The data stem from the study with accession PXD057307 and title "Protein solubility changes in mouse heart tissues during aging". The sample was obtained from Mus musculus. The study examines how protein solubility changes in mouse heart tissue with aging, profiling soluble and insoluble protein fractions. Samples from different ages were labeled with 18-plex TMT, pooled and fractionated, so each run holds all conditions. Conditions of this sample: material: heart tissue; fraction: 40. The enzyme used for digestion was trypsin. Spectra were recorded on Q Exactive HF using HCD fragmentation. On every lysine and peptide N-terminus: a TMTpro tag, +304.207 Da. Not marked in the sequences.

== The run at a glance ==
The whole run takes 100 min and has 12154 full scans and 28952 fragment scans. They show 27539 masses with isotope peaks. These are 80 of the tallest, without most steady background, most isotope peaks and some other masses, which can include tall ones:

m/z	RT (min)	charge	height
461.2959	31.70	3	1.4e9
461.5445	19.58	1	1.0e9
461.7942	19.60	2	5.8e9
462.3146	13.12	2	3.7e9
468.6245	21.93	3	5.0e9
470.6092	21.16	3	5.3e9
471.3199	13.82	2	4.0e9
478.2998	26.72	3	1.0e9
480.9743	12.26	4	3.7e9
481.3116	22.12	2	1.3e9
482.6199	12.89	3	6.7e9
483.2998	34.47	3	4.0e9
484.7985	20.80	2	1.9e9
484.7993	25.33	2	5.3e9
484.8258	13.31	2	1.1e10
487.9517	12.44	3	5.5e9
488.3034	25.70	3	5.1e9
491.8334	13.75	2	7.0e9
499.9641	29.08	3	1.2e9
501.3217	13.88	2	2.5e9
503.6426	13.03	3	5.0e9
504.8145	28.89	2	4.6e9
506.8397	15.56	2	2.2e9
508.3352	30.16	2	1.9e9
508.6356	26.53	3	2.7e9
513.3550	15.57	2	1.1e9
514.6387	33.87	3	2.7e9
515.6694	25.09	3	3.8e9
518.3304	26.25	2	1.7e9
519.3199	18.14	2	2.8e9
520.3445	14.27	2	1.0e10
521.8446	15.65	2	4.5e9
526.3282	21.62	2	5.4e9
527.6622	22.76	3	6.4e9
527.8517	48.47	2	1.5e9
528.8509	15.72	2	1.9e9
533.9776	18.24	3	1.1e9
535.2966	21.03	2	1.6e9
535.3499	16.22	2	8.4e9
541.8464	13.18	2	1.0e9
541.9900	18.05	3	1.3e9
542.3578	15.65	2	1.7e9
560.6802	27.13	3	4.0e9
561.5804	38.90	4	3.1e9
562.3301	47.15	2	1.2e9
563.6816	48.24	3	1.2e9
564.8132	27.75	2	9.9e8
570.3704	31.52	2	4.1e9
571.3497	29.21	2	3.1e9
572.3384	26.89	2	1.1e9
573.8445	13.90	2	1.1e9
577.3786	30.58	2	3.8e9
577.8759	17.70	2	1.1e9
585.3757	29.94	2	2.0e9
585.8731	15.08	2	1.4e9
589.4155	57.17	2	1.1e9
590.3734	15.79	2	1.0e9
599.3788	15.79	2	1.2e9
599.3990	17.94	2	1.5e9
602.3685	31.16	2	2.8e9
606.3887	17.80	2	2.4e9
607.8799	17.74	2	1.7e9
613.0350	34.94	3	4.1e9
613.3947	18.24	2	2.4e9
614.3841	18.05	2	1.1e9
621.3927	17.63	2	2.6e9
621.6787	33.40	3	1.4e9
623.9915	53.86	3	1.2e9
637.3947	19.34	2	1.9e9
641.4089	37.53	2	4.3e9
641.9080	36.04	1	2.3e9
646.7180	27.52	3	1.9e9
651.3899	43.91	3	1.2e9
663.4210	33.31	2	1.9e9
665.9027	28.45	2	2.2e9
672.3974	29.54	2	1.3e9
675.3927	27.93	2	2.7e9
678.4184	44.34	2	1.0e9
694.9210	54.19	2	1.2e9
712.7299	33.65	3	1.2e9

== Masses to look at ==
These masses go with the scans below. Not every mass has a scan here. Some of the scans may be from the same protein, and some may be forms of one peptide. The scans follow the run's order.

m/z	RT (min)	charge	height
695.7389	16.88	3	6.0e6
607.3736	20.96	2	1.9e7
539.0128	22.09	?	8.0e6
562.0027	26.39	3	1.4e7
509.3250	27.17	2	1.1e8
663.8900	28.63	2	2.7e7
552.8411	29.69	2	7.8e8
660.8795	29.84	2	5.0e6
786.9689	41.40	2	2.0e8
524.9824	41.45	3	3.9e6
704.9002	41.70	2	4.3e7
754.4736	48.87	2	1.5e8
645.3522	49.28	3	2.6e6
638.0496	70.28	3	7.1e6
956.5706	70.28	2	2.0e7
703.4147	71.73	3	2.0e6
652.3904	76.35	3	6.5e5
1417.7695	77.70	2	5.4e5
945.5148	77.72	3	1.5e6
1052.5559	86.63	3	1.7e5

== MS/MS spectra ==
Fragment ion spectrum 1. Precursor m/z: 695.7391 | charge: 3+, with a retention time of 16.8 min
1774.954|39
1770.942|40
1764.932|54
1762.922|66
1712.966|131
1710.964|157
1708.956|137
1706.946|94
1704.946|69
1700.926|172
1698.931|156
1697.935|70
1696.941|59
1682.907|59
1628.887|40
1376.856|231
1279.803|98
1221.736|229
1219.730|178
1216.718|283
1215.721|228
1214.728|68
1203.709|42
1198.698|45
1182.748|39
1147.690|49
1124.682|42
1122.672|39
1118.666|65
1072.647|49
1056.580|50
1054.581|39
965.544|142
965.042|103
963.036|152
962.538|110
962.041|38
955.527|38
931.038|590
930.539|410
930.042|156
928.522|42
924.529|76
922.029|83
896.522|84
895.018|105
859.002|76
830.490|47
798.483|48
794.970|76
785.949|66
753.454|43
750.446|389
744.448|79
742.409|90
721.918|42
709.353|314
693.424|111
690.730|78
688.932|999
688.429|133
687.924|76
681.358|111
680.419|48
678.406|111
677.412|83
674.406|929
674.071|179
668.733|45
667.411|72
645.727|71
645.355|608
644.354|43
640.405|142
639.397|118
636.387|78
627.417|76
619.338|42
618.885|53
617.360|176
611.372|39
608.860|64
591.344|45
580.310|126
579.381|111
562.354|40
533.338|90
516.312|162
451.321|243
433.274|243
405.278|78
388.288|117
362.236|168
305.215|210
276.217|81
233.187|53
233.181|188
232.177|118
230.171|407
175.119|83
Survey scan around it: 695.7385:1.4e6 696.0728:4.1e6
Assignment: GAM(+15.99)EPPKGNQK (prob. 0.99)
Identified fragments: 305.215 = intact tag | 362.236 = b1 | 405.278 = a2 | 433.274 = b2 | 451.321 = y1 | 516.312 = b3-CH4SO | 562.354 = y2-NH3 | 579.381 = y2 | 580.310 = b3 | 627.417 = int. PPK | 640.405 = y6 2+ | 645.355 = b4-CH4SO | 674.406 = prec-CH4SO 3+ | 680.419 = y7-NH3 2+ | 681.358 = a4 | 688.932 = y7 2+ | 693.424 = y3 | 709.353 = b4 | 742.409 = b5-CH4SO | 744.448 = y8-H2O 2+ | 750.446 = y4 | 753.454 = y8 2+ | 798.483 = int. PPKGN | 1182.748 = y5 | 1279.803 = y6 | 1376.856 = y7 | 1706.946 = y10-NH3

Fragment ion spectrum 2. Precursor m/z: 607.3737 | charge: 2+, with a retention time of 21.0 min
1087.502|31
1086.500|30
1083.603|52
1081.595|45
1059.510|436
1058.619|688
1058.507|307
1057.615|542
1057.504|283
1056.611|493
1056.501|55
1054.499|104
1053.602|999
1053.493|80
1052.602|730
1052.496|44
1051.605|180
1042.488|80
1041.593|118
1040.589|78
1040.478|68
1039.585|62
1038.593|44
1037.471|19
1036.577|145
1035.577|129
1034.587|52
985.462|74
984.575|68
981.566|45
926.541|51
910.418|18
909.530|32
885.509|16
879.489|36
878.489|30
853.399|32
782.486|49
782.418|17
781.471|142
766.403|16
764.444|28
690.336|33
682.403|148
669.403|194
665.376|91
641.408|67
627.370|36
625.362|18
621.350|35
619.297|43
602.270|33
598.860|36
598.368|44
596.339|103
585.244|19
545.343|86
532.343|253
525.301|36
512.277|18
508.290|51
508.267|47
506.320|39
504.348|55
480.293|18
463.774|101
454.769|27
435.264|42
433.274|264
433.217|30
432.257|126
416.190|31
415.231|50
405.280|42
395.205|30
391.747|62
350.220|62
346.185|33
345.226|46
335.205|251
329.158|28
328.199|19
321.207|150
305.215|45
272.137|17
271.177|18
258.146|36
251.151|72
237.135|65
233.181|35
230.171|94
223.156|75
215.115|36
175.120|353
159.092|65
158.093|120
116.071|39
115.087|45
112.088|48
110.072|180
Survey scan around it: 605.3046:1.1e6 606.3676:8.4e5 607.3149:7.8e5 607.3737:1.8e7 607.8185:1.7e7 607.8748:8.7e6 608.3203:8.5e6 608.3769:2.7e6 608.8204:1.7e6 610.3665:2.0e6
Assignment: QVHISGIR (prob. 0.99)
Identified fragments: 110.072 = immonium H | 112.088 = immonium R-NH3 | 158.093 = y1-NH3 | 175.120 = y1 | 258.146 = int. ISG | 271.177 = y2-NH3 | 305.215 = intact tag | 328.199 = y3-NH3 | 345.226 = y3 | 350.220 = int. VHI | 391.747 = b4 2+ | 395.205 = int. HISG | 405.280 = a1 | 415.231 = y4-NH3 | 432.257 = y4 | 433.274 = b1 | 435.264 = b5 2+ | 454.769 = b6-H2O 2+ | 463.774 = b6 2+ | 504.348 = a2 | 532.343 = b2 | 545.343 = y5 | 598.368 = prec-H2O 2+ | 598.860 = prec-NH3 2+ | 641.408 = a3 | 665.376 = y6-NH3 | 669.403 = b3 | 682.403 = y6 | 764.444 = y7-NH3 | 781.471 = y7 | 782.486 = b4 | 926.541 = b6
Probably mixed in: GYAWSGGGR (2+, m/z 607.82): 346.185 = y4 | 433.217 = y5 | 525.301 = b2 | 596.339 = b3 | 619.297 = y6 | 690.336 = y7 | 782.418 = b4 | 853.399 = y8

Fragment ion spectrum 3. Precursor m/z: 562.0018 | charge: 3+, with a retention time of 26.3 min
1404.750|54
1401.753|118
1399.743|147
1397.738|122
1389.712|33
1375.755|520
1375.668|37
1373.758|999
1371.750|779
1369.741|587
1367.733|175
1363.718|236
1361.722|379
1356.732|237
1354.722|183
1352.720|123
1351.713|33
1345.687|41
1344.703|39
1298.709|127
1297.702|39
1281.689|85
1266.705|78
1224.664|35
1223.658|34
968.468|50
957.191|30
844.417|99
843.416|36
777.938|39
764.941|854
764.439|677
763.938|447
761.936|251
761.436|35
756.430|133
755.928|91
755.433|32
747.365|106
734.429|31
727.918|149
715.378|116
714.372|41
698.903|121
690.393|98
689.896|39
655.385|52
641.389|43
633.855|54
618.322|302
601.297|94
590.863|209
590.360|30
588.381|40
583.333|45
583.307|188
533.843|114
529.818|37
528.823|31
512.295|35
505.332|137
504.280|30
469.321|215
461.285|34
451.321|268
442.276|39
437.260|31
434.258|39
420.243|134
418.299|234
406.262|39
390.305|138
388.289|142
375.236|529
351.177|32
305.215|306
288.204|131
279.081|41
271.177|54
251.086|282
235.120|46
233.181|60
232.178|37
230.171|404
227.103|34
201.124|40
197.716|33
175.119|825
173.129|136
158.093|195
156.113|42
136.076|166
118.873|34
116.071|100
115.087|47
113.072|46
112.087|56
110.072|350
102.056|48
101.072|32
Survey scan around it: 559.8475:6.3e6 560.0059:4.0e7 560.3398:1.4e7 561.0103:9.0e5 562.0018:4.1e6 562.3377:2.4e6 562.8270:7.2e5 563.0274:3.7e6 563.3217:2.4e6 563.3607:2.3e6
Assignment: LSKENESLR (prob. 0.99)
Identified fragments: 102.056 = immonium E | 112.087 = immonium R-NH3 | 158.093 = y1-NH3 | 175.119 = y1 | 271.177 = y2-NH3 | 288.204 = y2 | 305.215 = intact tag | 375.236 = y3 | 390.305 = a1 | 418.299 = b1 | 469.321 = b3 2+ | 504.280 = y4 | 505.332 = b2 | 533.843 = b4 2+ | 590.863 = b5 2+ | 601.297 = y5-NH3 | 618.322 = y5 | 633.855 = y8 2+ | 655.385 = b6 2+ | 689.896 = b7-H2O 2+ | 690.393 = b7-NH3 2+ | 698.903 = b7 2+ | 747.365 = y6 | 1266.705 = y8

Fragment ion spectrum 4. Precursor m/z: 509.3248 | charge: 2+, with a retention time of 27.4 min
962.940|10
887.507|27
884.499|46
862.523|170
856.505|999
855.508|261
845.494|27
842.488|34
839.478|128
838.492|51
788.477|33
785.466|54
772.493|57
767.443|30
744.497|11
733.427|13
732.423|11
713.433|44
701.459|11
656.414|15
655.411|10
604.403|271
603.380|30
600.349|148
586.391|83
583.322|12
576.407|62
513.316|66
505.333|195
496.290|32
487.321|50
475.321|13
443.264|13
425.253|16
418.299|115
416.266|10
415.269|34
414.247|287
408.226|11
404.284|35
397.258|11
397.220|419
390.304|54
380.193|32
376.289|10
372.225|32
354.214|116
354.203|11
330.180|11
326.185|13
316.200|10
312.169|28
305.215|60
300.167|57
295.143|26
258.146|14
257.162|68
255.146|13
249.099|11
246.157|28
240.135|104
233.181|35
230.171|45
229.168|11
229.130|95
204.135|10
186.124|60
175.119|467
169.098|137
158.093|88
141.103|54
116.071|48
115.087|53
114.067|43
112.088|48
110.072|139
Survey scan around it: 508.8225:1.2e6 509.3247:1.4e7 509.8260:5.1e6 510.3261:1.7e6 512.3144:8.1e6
Assignment: ISVPAAR (prob. 0.99)
Identified fragments: 112.088 = immonium R-NH3 | 141.103 = int. PA-CO | 158.093 = y1-NH3 | 169.098 = int. PA | 175.119 = y1 | 229.130 = y2-NH3 | 240.135 = int. PAA | 246.157 = y2 | 257.162 = y5 2+ | 300.167 = y3-NH3 | 305.215 = intact tag | 390.304 = a1 | 397.220 = y4-NH3 | 414.247 = y4 | 418.299 = b1 | 487.321 = b2-H2O | 496.290 = y5-NH3 | 505.333 = b2 | 513.316 = y5 | 576.407 = a3 | 583.322 = y6-NH3 | 586.391 = b3-H2O | 600.349 = y6 | 604.403 = b3 | 701.459 = b4 | 744.497 = a5 | 772.493 = b5

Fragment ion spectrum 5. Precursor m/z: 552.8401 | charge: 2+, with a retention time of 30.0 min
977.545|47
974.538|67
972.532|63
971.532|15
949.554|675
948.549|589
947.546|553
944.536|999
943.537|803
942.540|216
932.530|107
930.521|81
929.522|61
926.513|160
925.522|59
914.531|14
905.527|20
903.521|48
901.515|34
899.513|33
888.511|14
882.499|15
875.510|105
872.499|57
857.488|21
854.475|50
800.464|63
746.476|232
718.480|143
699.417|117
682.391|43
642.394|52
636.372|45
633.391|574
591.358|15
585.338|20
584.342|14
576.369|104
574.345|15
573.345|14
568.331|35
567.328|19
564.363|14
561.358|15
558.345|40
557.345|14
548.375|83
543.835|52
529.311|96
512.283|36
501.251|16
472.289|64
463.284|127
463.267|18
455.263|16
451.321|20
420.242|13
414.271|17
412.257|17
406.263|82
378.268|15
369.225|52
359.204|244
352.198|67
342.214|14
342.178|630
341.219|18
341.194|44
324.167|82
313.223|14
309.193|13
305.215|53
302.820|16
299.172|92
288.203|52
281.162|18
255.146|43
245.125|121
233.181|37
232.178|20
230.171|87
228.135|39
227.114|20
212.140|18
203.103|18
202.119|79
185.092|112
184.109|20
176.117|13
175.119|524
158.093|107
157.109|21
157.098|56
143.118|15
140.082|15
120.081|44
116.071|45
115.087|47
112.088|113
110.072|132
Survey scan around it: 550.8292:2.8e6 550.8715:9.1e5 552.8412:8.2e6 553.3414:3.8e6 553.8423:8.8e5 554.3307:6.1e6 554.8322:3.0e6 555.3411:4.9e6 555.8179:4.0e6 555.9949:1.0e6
Assignment: TGIGLPSR (prob. 0.99)
Identified fragments: 112.088 = immonium R-NH3 | 157.109 = y1-H2O | 158.093 = y1-NH3 | 175.119 = y1 | 228.135 = y4-NH3 2+ | 245.125 = y2-NH3 | 305.215 = intact tag | 341.194 = y3-H2O | 341.219 = int. GIGL | 342.178 = y3-NH3 | 359.204 = y3 | 378.268 = a1 | 406.263 = b1 | 455.263 = y4-NH3 | 463.284 = b2 | 472.289 = y4 | 512.283 = y5-NH3 | 529.311 = y5 | 543.835 = prec-H2O 2+ | 548.375 = a3 | 576.369 = b3 | 633.391 = b4 | 642.394 = y6 | 682.391 = y7-NH3 | 699.417 = y7 | 718.480 = a5 | 746.476 = b5

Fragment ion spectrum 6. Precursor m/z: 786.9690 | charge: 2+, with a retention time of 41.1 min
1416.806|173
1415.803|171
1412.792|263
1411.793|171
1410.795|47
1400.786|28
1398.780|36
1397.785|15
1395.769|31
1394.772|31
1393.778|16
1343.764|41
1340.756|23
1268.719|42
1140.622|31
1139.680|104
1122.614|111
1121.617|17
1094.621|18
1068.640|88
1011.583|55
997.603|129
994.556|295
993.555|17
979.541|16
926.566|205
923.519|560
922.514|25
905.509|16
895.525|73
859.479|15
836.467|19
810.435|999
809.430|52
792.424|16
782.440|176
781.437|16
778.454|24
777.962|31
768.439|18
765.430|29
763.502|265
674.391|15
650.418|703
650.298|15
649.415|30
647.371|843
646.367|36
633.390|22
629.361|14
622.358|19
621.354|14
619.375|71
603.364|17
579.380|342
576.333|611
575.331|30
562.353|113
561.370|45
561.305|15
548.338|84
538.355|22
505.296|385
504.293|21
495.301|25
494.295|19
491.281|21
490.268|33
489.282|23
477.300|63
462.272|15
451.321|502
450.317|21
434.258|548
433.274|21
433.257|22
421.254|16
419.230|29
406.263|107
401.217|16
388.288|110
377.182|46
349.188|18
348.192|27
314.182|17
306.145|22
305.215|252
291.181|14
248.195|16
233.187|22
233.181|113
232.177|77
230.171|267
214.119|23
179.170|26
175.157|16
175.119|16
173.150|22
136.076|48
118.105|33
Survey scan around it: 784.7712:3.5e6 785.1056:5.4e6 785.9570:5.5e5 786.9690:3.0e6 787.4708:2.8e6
Assignment: EAAAYIAQK (prob. 0.99)
Identified fragments: 136.076 = immonium Y | 214.119 = int. AAA | 305.215 = intact tag | 306.145 = int. AAY | 348.192 = int. AYI | 377.182 = int. AAAY | 406.263 = a1 | 419.230 = int. AAYI | 434.258 = b1 | 451.321 = y1 | 477.300 = a2 | 505.296 = b2 | 548.338 = a3 | 561.370 = y2-H2O | 562.353 = y2-NH3 | 576.333 = b3 | 579.380 = y2 | 619.375 = a4 | 629.361 = b4-H2O | 633.390 = y3-NH3 | 647.371 = b4 | 650.418 = y3 | 763.502 = y4 | 777.962 = prec-H2O 2+ | 778.454 = prec-NH3 2+ | 782.440 = a5 | 792.424 = b5-H2O | 810.435 = b5 | 895.525 = a6 | 905.509 = b6-H2O | 923.519 = b6 | 926.566 = y5 | 994.556 = b7 | 997.603 = y6 | 1068.640 = y7 | 1094.621 = a8 | 1122.614 = b8 | 1139.680 = y8

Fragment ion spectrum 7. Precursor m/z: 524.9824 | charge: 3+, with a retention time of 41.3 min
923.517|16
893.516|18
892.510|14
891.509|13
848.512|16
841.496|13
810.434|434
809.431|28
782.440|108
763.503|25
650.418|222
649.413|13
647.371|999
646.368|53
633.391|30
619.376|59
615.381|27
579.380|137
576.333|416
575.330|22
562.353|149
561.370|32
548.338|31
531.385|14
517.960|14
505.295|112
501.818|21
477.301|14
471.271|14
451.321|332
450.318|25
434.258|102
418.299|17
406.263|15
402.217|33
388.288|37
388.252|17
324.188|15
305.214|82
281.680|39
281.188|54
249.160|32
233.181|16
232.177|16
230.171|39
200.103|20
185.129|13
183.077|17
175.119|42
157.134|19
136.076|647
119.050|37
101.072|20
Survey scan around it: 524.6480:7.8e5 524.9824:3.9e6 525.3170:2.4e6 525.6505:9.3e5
Same neutral mass as scan 6, in a different charge state and at about the same time. Recurring here: scan 6's b3, b4, b5, b6, y1, y2, y3 and y4.
Assignment: EAAAYIAQK (prob. 0.99)
Identified fragments: 101.072 = immonium Q | 136.076 = immonium Y | 157.134 = int. IA-CO | 185.129 = int. IA | 200.103 = int. AQ | 281.680 = y2-NH3 2+ | 305.214 = intact tag | 406.263 = a1 | 434.258 = b1 | 451.321 = y1 | 477.301 = a2 | 505.295 = b2 | 548.338 = a3 | 561.370 = y2-H2O | 562.353 = y2-NH3 | 576.333 = b3 | 579.380 = y2 | 619.376 = a4 | 633.391 = y3-NH3 | 647.371 = b4 | 650.418 = y3 | 763.503 = y4 | 782.440 = a5 | 810.434 = b5 | 923.517 = b6

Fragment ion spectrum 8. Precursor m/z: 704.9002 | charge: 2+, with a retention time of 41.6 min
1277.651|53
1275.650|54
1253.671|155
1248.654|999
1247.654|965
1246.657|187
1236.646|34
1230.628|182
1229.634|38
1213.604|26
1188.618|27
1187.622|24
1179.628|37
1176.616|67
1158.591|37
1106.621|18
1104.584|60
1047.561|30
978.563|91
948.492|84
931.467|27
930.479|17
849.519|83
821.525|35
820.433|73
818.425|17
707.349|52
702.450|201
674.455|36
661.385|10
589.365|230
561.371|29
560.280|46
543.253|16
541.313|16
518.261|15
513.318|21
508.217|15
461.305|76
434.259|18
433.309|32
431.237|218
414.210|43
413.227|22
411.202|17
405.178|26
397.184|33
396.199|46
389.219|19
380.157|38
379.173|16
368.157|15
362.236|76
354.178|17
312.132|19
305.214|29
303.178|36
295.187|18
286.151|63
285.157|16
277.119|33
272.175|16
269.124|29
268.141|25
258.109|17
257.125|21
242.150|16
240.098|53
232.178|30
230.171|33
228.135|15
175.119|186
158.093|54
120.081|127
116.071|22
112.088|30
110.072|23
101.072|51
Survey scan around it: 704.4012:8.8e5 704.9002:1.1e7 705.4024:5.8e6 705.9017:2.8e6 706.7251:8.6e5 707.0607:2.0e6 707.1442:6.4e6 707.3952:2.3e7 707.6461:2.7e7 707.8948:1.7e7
Assignment: GVQLFEQQR (prob. 0.99)
Identified fragments: 101.072 = immonium Q | 112.088 = immonium R-NH3 | 120.081 = immonium F | 158.093 = y1-NH3 | 175.119 = y1 | 286.151 = y2-NH3 | 303.178 = y2 | 305.214 = intact tag | 354.178 = y5 2+ | 362.236 = b1 | 389.219 = int. QLF | 405.178 = int. FEQ | 413.227 = y3-H2O | 414.210 = y3-NH3 | 431.237 = y3 | 433.309 = a2 | 461.305 = b2 | 518.261 = int. QLFE | 543.253 = y4-NH3 | 560.280 = y4 | 561.371 = a3 | 589.365 = b3 | 674.455 = a4 | 702.450 = b4 | 707.349 = y5 | 820.433 = y6 | 821.525 = a5 | 849.519 = b5 | 930.479 = y7-H2O | 931.467 = y7-NH3 | 948.492 = y7 | 978.563 = b6 | 1047.561 = y8 | 1106.621 = b7

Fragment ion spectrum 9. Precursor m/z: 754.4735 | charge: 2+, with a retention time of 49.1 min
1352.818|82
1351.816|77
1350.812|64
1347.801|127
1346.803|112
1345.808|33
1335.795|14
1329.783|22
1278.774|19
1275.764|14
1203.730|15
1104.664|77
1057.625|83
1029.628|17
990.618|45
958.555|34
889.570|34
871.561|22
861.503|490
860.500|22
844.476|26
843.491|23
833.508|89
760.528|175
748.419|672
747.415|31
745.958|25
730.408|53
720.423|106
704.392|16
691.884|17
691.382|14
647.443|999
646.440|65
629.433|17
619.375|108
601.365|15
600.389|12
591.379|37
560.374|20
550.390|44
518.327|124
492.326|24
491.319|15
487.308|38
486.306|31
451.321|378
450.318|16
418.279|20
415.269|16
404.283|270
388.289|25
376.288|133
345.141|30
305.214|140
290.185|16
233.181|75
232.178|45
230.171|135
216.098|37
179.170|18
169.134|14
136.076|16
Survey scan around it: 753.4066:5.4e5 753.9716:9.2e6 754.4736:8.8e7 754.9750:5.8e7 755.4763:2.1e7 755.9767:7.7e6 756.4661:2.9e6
Assignment: VNTELPVK (prob. 0.99)
Identified fragments: 216.098 = int. NT | 305.214 = intact tag | 345.141 = int. NTE | 376.288 = a1 | 404.283 = b1 | 451.321 = y1 | 518.327 = b2 | 550.390 = y2 | 591.379 = a3 | 601.365 = b3-H2O | 619.375 = b3 | 629.433 = y3-H2O | 647.443 = y3 | 720.423 = a4 | 730.408 = b4-H2O | 745.958 = prec-NH3 2+ | 748.419 = b4 | 760.528 = y4 | 833.508 = a5 | 843.491 = b5-H2O | 844.476 = b5-NH3 | 861.503 = b5 | 871.561 = y5-H2O | 889.570 = y5 | 958.555 = b6 | 990.618 = y6 | 1029.628 = a7 | 1057.625 = b7 | 1104.664 = y7

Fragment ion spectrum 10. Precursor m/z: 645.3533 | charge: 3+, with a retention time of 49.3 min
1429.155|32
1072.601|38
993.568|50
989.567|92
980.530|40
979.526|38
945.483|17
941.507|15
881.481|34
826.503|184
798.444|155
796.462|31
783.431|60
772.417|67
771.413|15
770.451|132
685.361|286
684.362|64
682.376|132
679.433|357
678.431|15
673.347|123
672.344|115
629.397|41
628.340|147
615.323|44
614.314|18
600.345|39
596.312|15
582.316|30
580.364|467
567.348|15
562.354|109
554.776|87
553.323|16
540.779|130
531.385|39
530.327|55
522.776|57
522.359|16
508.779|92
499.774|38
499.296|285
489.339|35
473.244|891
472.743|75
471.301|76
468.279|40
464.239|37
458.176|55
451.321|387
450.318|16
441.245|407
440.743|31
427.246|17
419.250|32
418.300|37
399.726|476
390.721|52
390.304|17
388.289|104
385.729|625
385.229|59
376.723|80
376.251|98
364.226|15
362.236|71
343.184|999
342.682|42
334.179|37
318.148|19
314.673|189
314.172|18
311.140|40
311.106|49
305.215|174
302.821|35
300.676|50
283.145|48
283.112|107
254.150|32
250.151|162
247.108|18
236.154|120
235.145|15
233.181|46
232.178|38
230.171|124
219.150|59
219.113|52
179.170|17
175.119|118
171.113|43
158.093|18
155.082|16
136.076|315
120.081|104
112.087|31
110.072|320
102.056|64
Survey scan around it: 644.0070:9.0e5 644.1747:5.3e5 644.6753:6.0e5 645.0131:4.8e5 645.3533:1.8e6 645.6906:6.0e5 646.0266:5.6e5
Assignment: GHEGIM(+15.99)YFVEK (prob. 0.99)
Identified fragments: 102.056 = immonium E | 110.072 = immonium H | 120.081 = immonium F | 136.076 = immonium Y | 171.113 = int. GI | 250.151 = b2 2+ | 283.112 = int. M(+15.99)Y-CO | 283.145 = int. YF-CO | 305.215 = intact tag | 311.106 = int. M(+15.99)Y | 311.140 = int. YF | 314.673 = b3 2+ | 318.148 = int. GIM(+15.99) | 334.179 = b4-H2O 2+ | 343.184 = b4 2+ | 362.236 = b1 | 390.721 = b5-H2O 2+ | 399.726 = b5 2+ | 451.321 = y1 | 458.176 = int. M(+15.99)YF | 464.239 = b6-H2O 2+ | 471.301 = a2 | 473.244 = b6 2+ | 499.296 = b2 | 554.776 = b7 2+ | 562.354 = y2-H2O | 580.364 = y2 | 600.345 = a3 | 628.340 = b3 | 679.433 = y3 | 685.361 = b4 | 770.451 = a5 | 798.444 = b5 | 826.503 = y4 | 881.481 = b6-CH4SO | 945.483 = b6 | 989.567 = y5 | 1072.601 = y6-CH4SO
Probably mixed in: YVDLGGSYVGPTQNR (3+, m/z 644.01): 175.119 = y1 | 567.348 = b2 | 615.323 = y5 | 672.344 = y6 | 682.376 = b3 | 771.413 = y7

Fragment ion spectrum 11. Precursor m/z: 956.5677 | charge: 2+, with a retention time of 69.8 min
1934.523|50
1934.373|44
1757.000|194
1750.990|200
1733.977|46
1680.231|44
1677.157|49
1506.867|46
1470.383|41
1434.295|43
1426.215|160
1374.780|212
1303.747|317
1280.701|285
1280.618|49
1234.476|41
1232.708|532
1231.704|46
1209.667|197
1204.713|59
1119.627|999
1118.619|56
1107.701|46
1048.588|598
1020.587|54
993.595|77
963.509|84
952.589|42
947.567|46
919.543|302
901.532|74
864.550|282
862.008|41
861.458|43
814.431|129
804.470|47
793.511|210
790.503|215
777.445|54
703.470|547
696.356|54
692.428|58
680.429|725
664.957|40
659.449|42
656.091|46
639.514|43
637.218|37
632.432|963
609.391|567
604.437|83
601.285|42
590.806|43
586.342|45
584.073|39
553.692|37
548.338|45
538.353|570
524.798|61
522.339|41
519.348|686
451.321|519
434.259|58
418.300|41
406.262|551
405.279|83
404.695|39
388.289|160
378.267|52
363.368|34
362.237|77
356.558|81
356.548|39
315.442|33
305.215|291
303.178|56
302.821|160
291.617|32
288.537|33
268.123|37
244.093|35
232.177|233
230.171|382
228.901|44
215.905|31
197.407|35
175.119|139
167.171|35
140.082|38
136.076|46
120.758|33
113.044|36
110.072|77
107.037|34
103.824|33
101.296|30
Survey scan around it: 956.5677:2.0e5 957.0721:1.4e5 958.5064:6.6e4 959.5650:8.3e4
Assignment: TLLASEEAIAASK (prob. 0.99)
Identified fragments: 305.215 = intact tag | 378.267 = a1 | 406.262 = b1 | 451.321 = y1 | 519.348 = b2 | 538.353 = y2 | 604.437 = a3 | 609.391 = y3 | 632.432 = b3 | 680.429 = y4 | 703.470 = b4 | 790.503 = b5 | 793.511 = y5 | 864.550 = y6 | 901.532 = b6-H2O | 919.543 = b6 | 947.567 = prec-H2O 2+ | 993.595 = y7 | 1020.587 = a7 | 1048.588 = b7 | 1119.627 = b8 | 1204.713 = a9 | 1209.667 = y9 | 1232.708 = b9 | 1280.701 = y10 | 1303.747 = b10 | 1374.780 = b11 | 1506.867 = y12

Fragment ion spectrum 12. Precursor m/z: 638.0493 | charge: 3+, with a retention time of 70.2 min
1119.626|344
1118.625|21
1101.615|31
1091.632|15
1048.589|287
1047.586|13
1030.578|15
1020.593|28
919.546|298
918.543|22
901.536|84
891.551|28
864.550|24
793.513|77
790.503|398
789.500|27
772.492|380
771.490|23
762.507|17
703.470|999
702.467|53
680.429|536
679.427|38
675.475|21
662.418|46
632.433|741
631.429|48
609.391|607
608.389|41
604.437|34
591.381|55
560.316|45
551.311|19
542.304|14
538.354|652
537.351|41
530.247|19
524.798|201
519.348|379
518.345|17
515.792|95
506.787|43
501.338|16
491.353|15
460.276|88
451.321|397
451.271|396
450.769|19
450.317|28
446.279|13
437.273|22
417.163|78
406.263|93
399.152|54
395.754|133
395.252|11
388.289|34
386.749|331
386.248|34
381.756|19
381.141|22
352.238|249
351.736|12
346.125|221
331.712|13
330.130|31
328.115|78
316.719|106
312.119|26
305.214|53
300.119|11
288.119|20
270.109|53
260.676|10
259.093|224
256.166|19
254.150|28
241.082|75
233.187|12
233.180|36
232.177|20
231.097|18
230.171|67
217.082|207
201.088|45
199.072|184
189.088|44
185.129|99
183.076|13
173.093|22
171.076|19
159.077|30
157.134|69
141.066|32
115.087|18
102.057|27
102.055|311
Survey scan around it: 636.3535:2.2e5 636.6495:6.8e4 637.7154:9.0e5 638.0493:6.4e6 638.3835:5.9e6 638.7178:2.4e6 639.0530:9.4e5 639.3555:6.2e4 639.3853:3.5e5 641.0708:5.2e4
Same neutral mass as scan 11, in a different charge state and at about the same time. Shared peaks include scan 11's b7, b8, y1, y2, y3, y4, y5 and y6.
Assignment: TLLASEEAIAASK (prob. 0.99)
Identified fragments: 102.055 = immonium E | 141.066 = int. AS-H2O | 157.134 = int. LA-CO | 159.077 = int. AS | 173.093 = int. EA-CO | 183.076 = int. EA-H2O | 185.129 = int. LA | 189.088 = int. SE-CO | 199.072 = int. SE-H2O | 201.088 = int. EA | 217.082 = int. SE | 231.097 = int. EE-CO | 241.082 = int. EE-H2O | 256.166 = int. AIA | 259.093 = int. EE | 260.676 = y2-H2O 2+ | 270.109 = int. ASE-H2O | 288.119 = int. ASE | 305.214 = intact tag | 312.119 = int. EEA-H2O | 328.115 = int. SEE-H2O | 330.130 = int. EEA | 331.712 = y4-H2O 2+ | 346.125 = int. SEE | 406.263 = b1 | 417.163 = int. ASEE | 451.321 = y1 | 491.353 = a2 | 501.338 = b2-H2O | 519.348 = b2 | 538.354 = y2 | 591.381 = y3-H2O | 604.437 = a3 | 609.391 = y3 | 632.433 = b3 | 662.418 = y4-H2O | 675.475 = a4 | 680.429 = y4 | 703.470 = b4 | 762.507 = a5 | 772.492 = b5-H2O | 790.503 = b5 | 793.513 = y5 | 864.550 = y6 | 891.551 = a6 | 901.536 = b6-H2O | 919.546 = b6 | 1020.593 = a7 | 1030.578 = b7-H2O | 1048.589 = b7 | 1091.632 = a8 | 1101.615 = b8-H2O | 1119.626 = b8

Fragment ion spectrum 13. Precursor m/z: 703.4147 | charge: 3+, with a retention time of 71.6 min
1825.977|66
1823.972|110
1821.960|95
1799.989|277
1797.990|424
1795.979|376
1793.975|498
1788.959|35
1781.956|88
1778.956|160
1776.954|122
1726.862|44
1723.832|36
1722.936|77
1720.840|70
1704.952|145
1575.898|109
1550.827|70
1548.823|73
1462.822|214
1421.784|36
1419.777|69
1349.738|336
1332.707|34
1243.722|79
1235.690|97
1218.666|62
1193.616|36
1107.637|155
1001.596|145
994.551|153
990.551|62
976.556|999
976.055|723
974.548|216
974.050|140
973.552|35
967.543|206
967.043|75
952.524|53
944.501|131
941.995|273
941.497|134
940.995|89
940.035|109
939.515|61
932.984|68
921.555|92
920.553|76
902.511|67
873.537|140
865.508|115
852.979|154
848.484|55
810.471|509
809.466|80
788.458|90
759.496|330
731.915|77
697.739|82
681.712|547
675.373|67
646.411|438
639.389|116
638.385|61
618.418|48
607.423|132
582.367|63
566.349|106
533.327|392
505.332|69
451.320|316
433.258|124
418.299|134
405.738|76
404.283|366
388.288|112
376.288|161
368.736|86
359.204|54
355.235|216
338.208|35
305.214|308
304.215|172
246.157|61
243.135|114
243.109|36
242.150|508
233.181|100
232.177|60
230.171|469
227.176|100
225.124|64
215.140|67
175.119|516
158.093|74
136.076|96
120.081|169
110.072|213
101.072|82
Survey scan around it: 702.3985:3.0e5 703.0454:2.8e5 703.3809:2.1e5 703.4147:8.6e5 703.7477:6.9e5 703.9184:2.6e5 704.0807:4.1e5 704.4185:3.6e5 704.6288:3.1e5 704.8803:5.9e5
Assignment: VELLNQLEEEKR (prob. 0.99)
Identified fragments: 101.072 = immonium Q | 158.093 = y1-NH3 | 175.119 = y1 | 304.215 = y2 2+ | 305.214 = intact tag | 368.736 = y3 2+ | 376.288 = a1 | 404.283 = b1 | 433.258 = y4 2+ | 505.332 = a2 | 533.327 = b2 | 607.423 = y2 | 618.418 = a3 | 646.411 = b3 | 675.373 = y8 2+ | 697.739 = prec-NH3 3+ | 731.915 = y9 2+ | 759.496 = b4 | 788.458 = y10 2+ | 848.484 = y4-NH3 | 852.979 = y11 2+ | 865.508 = y4 | 873.537 = b5 | 994.551 = y5 | 1001.596 = b6 | 1107.637 = y6 | 1218.666 = y7-NH3 | 1235.690 = y7 | 1243.722 = b8 | 1332.707 = y8-NH3 | 1349.738 = y8 | 1462.822 = y9 | 1575.898 = y10 | 1704.952 = y11

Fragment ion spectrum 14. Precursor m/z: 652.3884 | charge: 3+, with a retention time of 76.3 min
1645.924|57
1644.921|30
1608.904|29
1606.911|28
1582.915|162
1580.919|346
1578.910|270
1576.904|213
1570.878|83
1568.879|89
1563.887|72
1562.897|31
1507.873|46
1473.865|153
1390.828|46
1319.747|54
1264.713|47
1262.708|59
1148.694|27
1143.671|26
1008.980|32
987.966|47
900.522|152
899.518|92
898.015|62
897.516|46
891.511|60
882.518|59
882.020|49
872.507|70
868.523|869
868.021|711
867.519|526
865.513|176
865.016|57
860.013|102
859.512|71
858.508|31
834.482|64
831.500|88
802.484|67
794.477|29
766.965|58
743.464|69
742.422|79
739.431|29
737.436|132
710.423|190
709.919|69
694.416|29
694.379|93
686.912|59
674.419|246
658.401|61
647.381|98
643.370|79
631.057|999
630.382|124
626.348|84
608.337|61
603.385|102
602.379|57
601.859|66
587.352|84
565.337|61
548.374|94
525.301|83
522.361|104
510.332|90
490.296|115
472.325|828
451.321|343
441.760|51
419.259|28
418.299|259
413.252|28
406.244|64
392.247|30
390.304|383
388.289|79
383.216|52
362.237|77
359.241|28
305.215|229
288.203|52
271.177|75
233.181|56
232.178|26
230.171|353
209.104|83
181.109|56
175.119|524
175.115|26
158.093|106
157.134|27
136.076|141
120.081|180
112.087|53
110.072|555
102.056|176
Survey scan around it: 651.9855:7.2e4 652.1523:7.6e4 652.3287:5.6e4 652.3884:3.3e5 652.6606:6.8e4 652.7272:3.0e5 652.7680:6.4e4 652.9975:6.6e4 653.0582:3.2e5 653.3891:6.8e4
Assignment: IM(+15.99)ELEKDLALR (prob. 0.99)
Identified fragments: 102.056 = immonium E | 112.087 = immonium R-NH3 | 158.093 = y1-NH3 | 175.119 = y1 | 271.177 = y2-NH3 | 288.203 = y2 | 305.215 = intact tag | 359.241 = y3 | 390.304 = a1 | 418.299 = b1 | 472.325 = y4 | 510.332 = y6 2+ | 565.337 = b2 | 587.352 = y5 | 630.382 = b3-CH4SO | 631.057 = prec-CH4SO 3+ | 686.912 = y9-H2O 2+ | 694.379 = b3 | 742.422 = b7 2+ | 743.464 = b4-CH4SO | 834.482 = b9 2+ | 872.507 = b5-CH4SO | 882.020 = b10-H2O 2+ | 882.518 = b10-NH3 2+ | 1148.694 = y7 | 1390.828 = y9 | 1473.865 = y10-CH4SO | 1578.910 = b8-H2O

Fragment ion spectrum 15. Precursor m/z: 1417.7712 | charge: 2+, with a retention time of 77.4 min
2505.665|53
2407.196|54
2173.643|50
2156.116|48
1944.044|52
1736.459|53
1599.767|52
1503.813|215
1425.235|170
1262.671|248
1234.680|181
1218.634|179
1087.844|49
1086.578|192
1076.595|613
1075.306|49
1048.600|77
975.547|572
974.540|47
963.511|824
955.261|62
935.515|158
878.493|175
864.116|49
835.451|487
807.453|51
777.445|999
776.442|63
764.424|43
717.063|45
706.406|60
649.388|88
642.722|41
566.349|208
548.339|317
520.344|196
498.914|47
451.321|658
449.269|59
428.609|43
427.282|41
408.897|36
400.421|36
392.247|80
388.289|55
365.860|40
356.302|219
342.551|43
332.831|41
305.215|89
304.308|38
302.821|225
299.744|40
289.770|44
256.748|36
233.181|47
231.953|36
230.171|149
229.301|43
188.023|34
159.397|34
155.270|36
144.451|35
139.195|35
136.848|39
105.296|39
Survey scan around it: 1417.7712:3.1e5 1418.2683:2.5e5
Assignment: SGVTGEQIWLQINEPTPNDK (prob. 0.99)
Identified fragments: 305.215 = intact tag | 392.247 = b1 | 449.269 = b2 | 451.321 = y1 | 520.344 = a3 | 548.339 = b3 | 566.349 = y2 | 649.388 = b4 | 706.406 = b5 | 777.445 = y4 | 807.453 = a6 | 835.451 = b6 | 878.493 = y5 | 935.515 = a7 | 963.511 = b7 | 975.547 = y6 | 1048.600 = a8 | 1076.595 = b8 | 1086.578 = y7-H2O | 1218.634 = y8 | 1234.680 = a9 | 1262.671 = b9 | 1503.813 = b11

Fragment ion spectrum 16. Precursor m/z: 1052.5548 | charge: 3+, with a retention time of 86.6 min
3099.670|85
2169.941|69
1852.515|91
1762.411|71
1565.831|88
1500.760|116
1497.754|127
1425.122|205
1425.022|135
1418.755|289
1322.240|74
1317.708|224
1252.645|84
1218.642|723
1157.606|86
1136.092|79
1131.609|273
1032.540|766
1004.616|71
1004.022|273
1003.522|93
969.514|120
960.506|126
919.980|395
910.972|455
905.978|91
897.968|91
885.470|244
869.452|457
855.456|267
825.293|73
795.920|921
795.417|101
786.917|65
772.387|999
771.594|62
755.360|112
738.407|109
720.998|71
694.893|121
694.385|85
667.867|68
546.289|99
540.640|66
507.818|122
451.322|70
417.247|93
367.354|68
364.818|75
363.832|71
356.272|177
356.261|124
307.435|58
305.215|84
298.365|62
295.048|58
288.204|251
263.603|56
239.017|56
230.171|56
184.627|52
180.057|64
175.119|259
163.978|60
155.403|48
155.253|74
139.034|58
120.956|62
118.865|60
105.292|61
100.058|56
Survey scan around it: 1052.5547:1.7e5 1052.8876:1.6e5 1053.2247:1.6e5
Assignment: NKYGSETSDFTVSVFIPEEELR (prob. 0.99)
Identified fragments: 175.119 = y1 | 288.204 = y2 | 305.215 = intact tag | 417.247 = y3 | 507.818 = b3 2+ | 546.289 = y4 | 694.893 = b7 2+ | 738.407 = b8 2+ | 755.360 = y6-NH3 | 772.387 = y6 | 786.917 = b9-H2O 2+ | 795.920 = b9 2+ | 869.452 = b10 2+ | 885.470 = y7 | 910.972 = b11-H2O 2+ | 919.980 = b11 2+ | 960.506 = b12-H2O 2+ | 969.514 = b12 2+ | 1004.022 = b13-H2O 2+ | 1032.540 = y8 | 1131.609 = y9 | 1136.092 = b15 2+ | 1218.642 = y10 | 1317.708 = y11 | 1418.755 = y12 | 1565.831 = y13

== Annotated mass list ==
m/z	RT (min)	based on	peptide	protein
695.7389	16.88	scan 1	GAM(+15.99)EPPKGNQK	Myom1
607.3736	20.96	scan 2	QVHISGIR	Myom1
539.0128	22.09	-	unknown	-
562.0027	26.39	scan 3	LSKENESLR	Clip1
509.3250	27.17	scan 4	ISVPAAR	Synpo2l
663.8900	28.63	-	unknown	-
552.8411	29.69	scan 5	TGIGLPSR	Myom1
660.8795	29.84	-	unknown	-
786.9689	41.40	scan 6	EAAAYIAQK	Myom1
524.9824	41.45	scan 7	EAAAYIAQK	Myom1
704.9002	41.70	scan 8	GVQLFEQQR	Synpo2l
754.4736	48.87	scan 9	VNTELPVK	Myom1
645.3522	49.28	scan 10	GHEGIM(+15.99)YFVEK	Myom1
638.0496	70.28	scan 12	TLLASEEAIAASK	Myom1
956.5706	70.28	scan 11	TLLASEEAIAASK	Myom1
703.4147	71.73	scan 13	VELLNQLEEEKR	Clip1
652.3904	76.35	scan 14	IM(+15.99)ELEKDLALR	Clip1
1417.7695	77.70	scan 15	SGVTGEQIWLQINEPTPNDK	Myom1
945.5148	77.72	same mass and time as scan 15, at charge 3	SGVTGEQIWLQINEPTPNDK	Myom1
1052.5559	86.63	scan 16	NKYGSETSDFTVSVFIPEEELR	Myom1

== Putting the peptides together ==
- Scans 1, 2, 5, 6, 7, 9, 10, 11, 12, 15 and 16: 9 peptides of Myomesin-1 (Myom1, Q62234). These scans cover residues 156-163, 172-193, 570-577, 645-655, 666-673, 1489-1508, 1632-1653 and 1655-1665 of its 1667 residues.
- Scans 3, 13 and 14: 3 peptides of CAP-Gly domain-containing linker protein 1 (Clip1, Q922J3). These scans cover residues 424-435, 465-475 and 551-559 of its 1391 residues.
- Scans 4 and 8: 2 peptides of Synaptopodin 2-like protein (Synpo2l, Q8BWB1). These scans cover residues 384-392 and 611-617 of its 975 residues.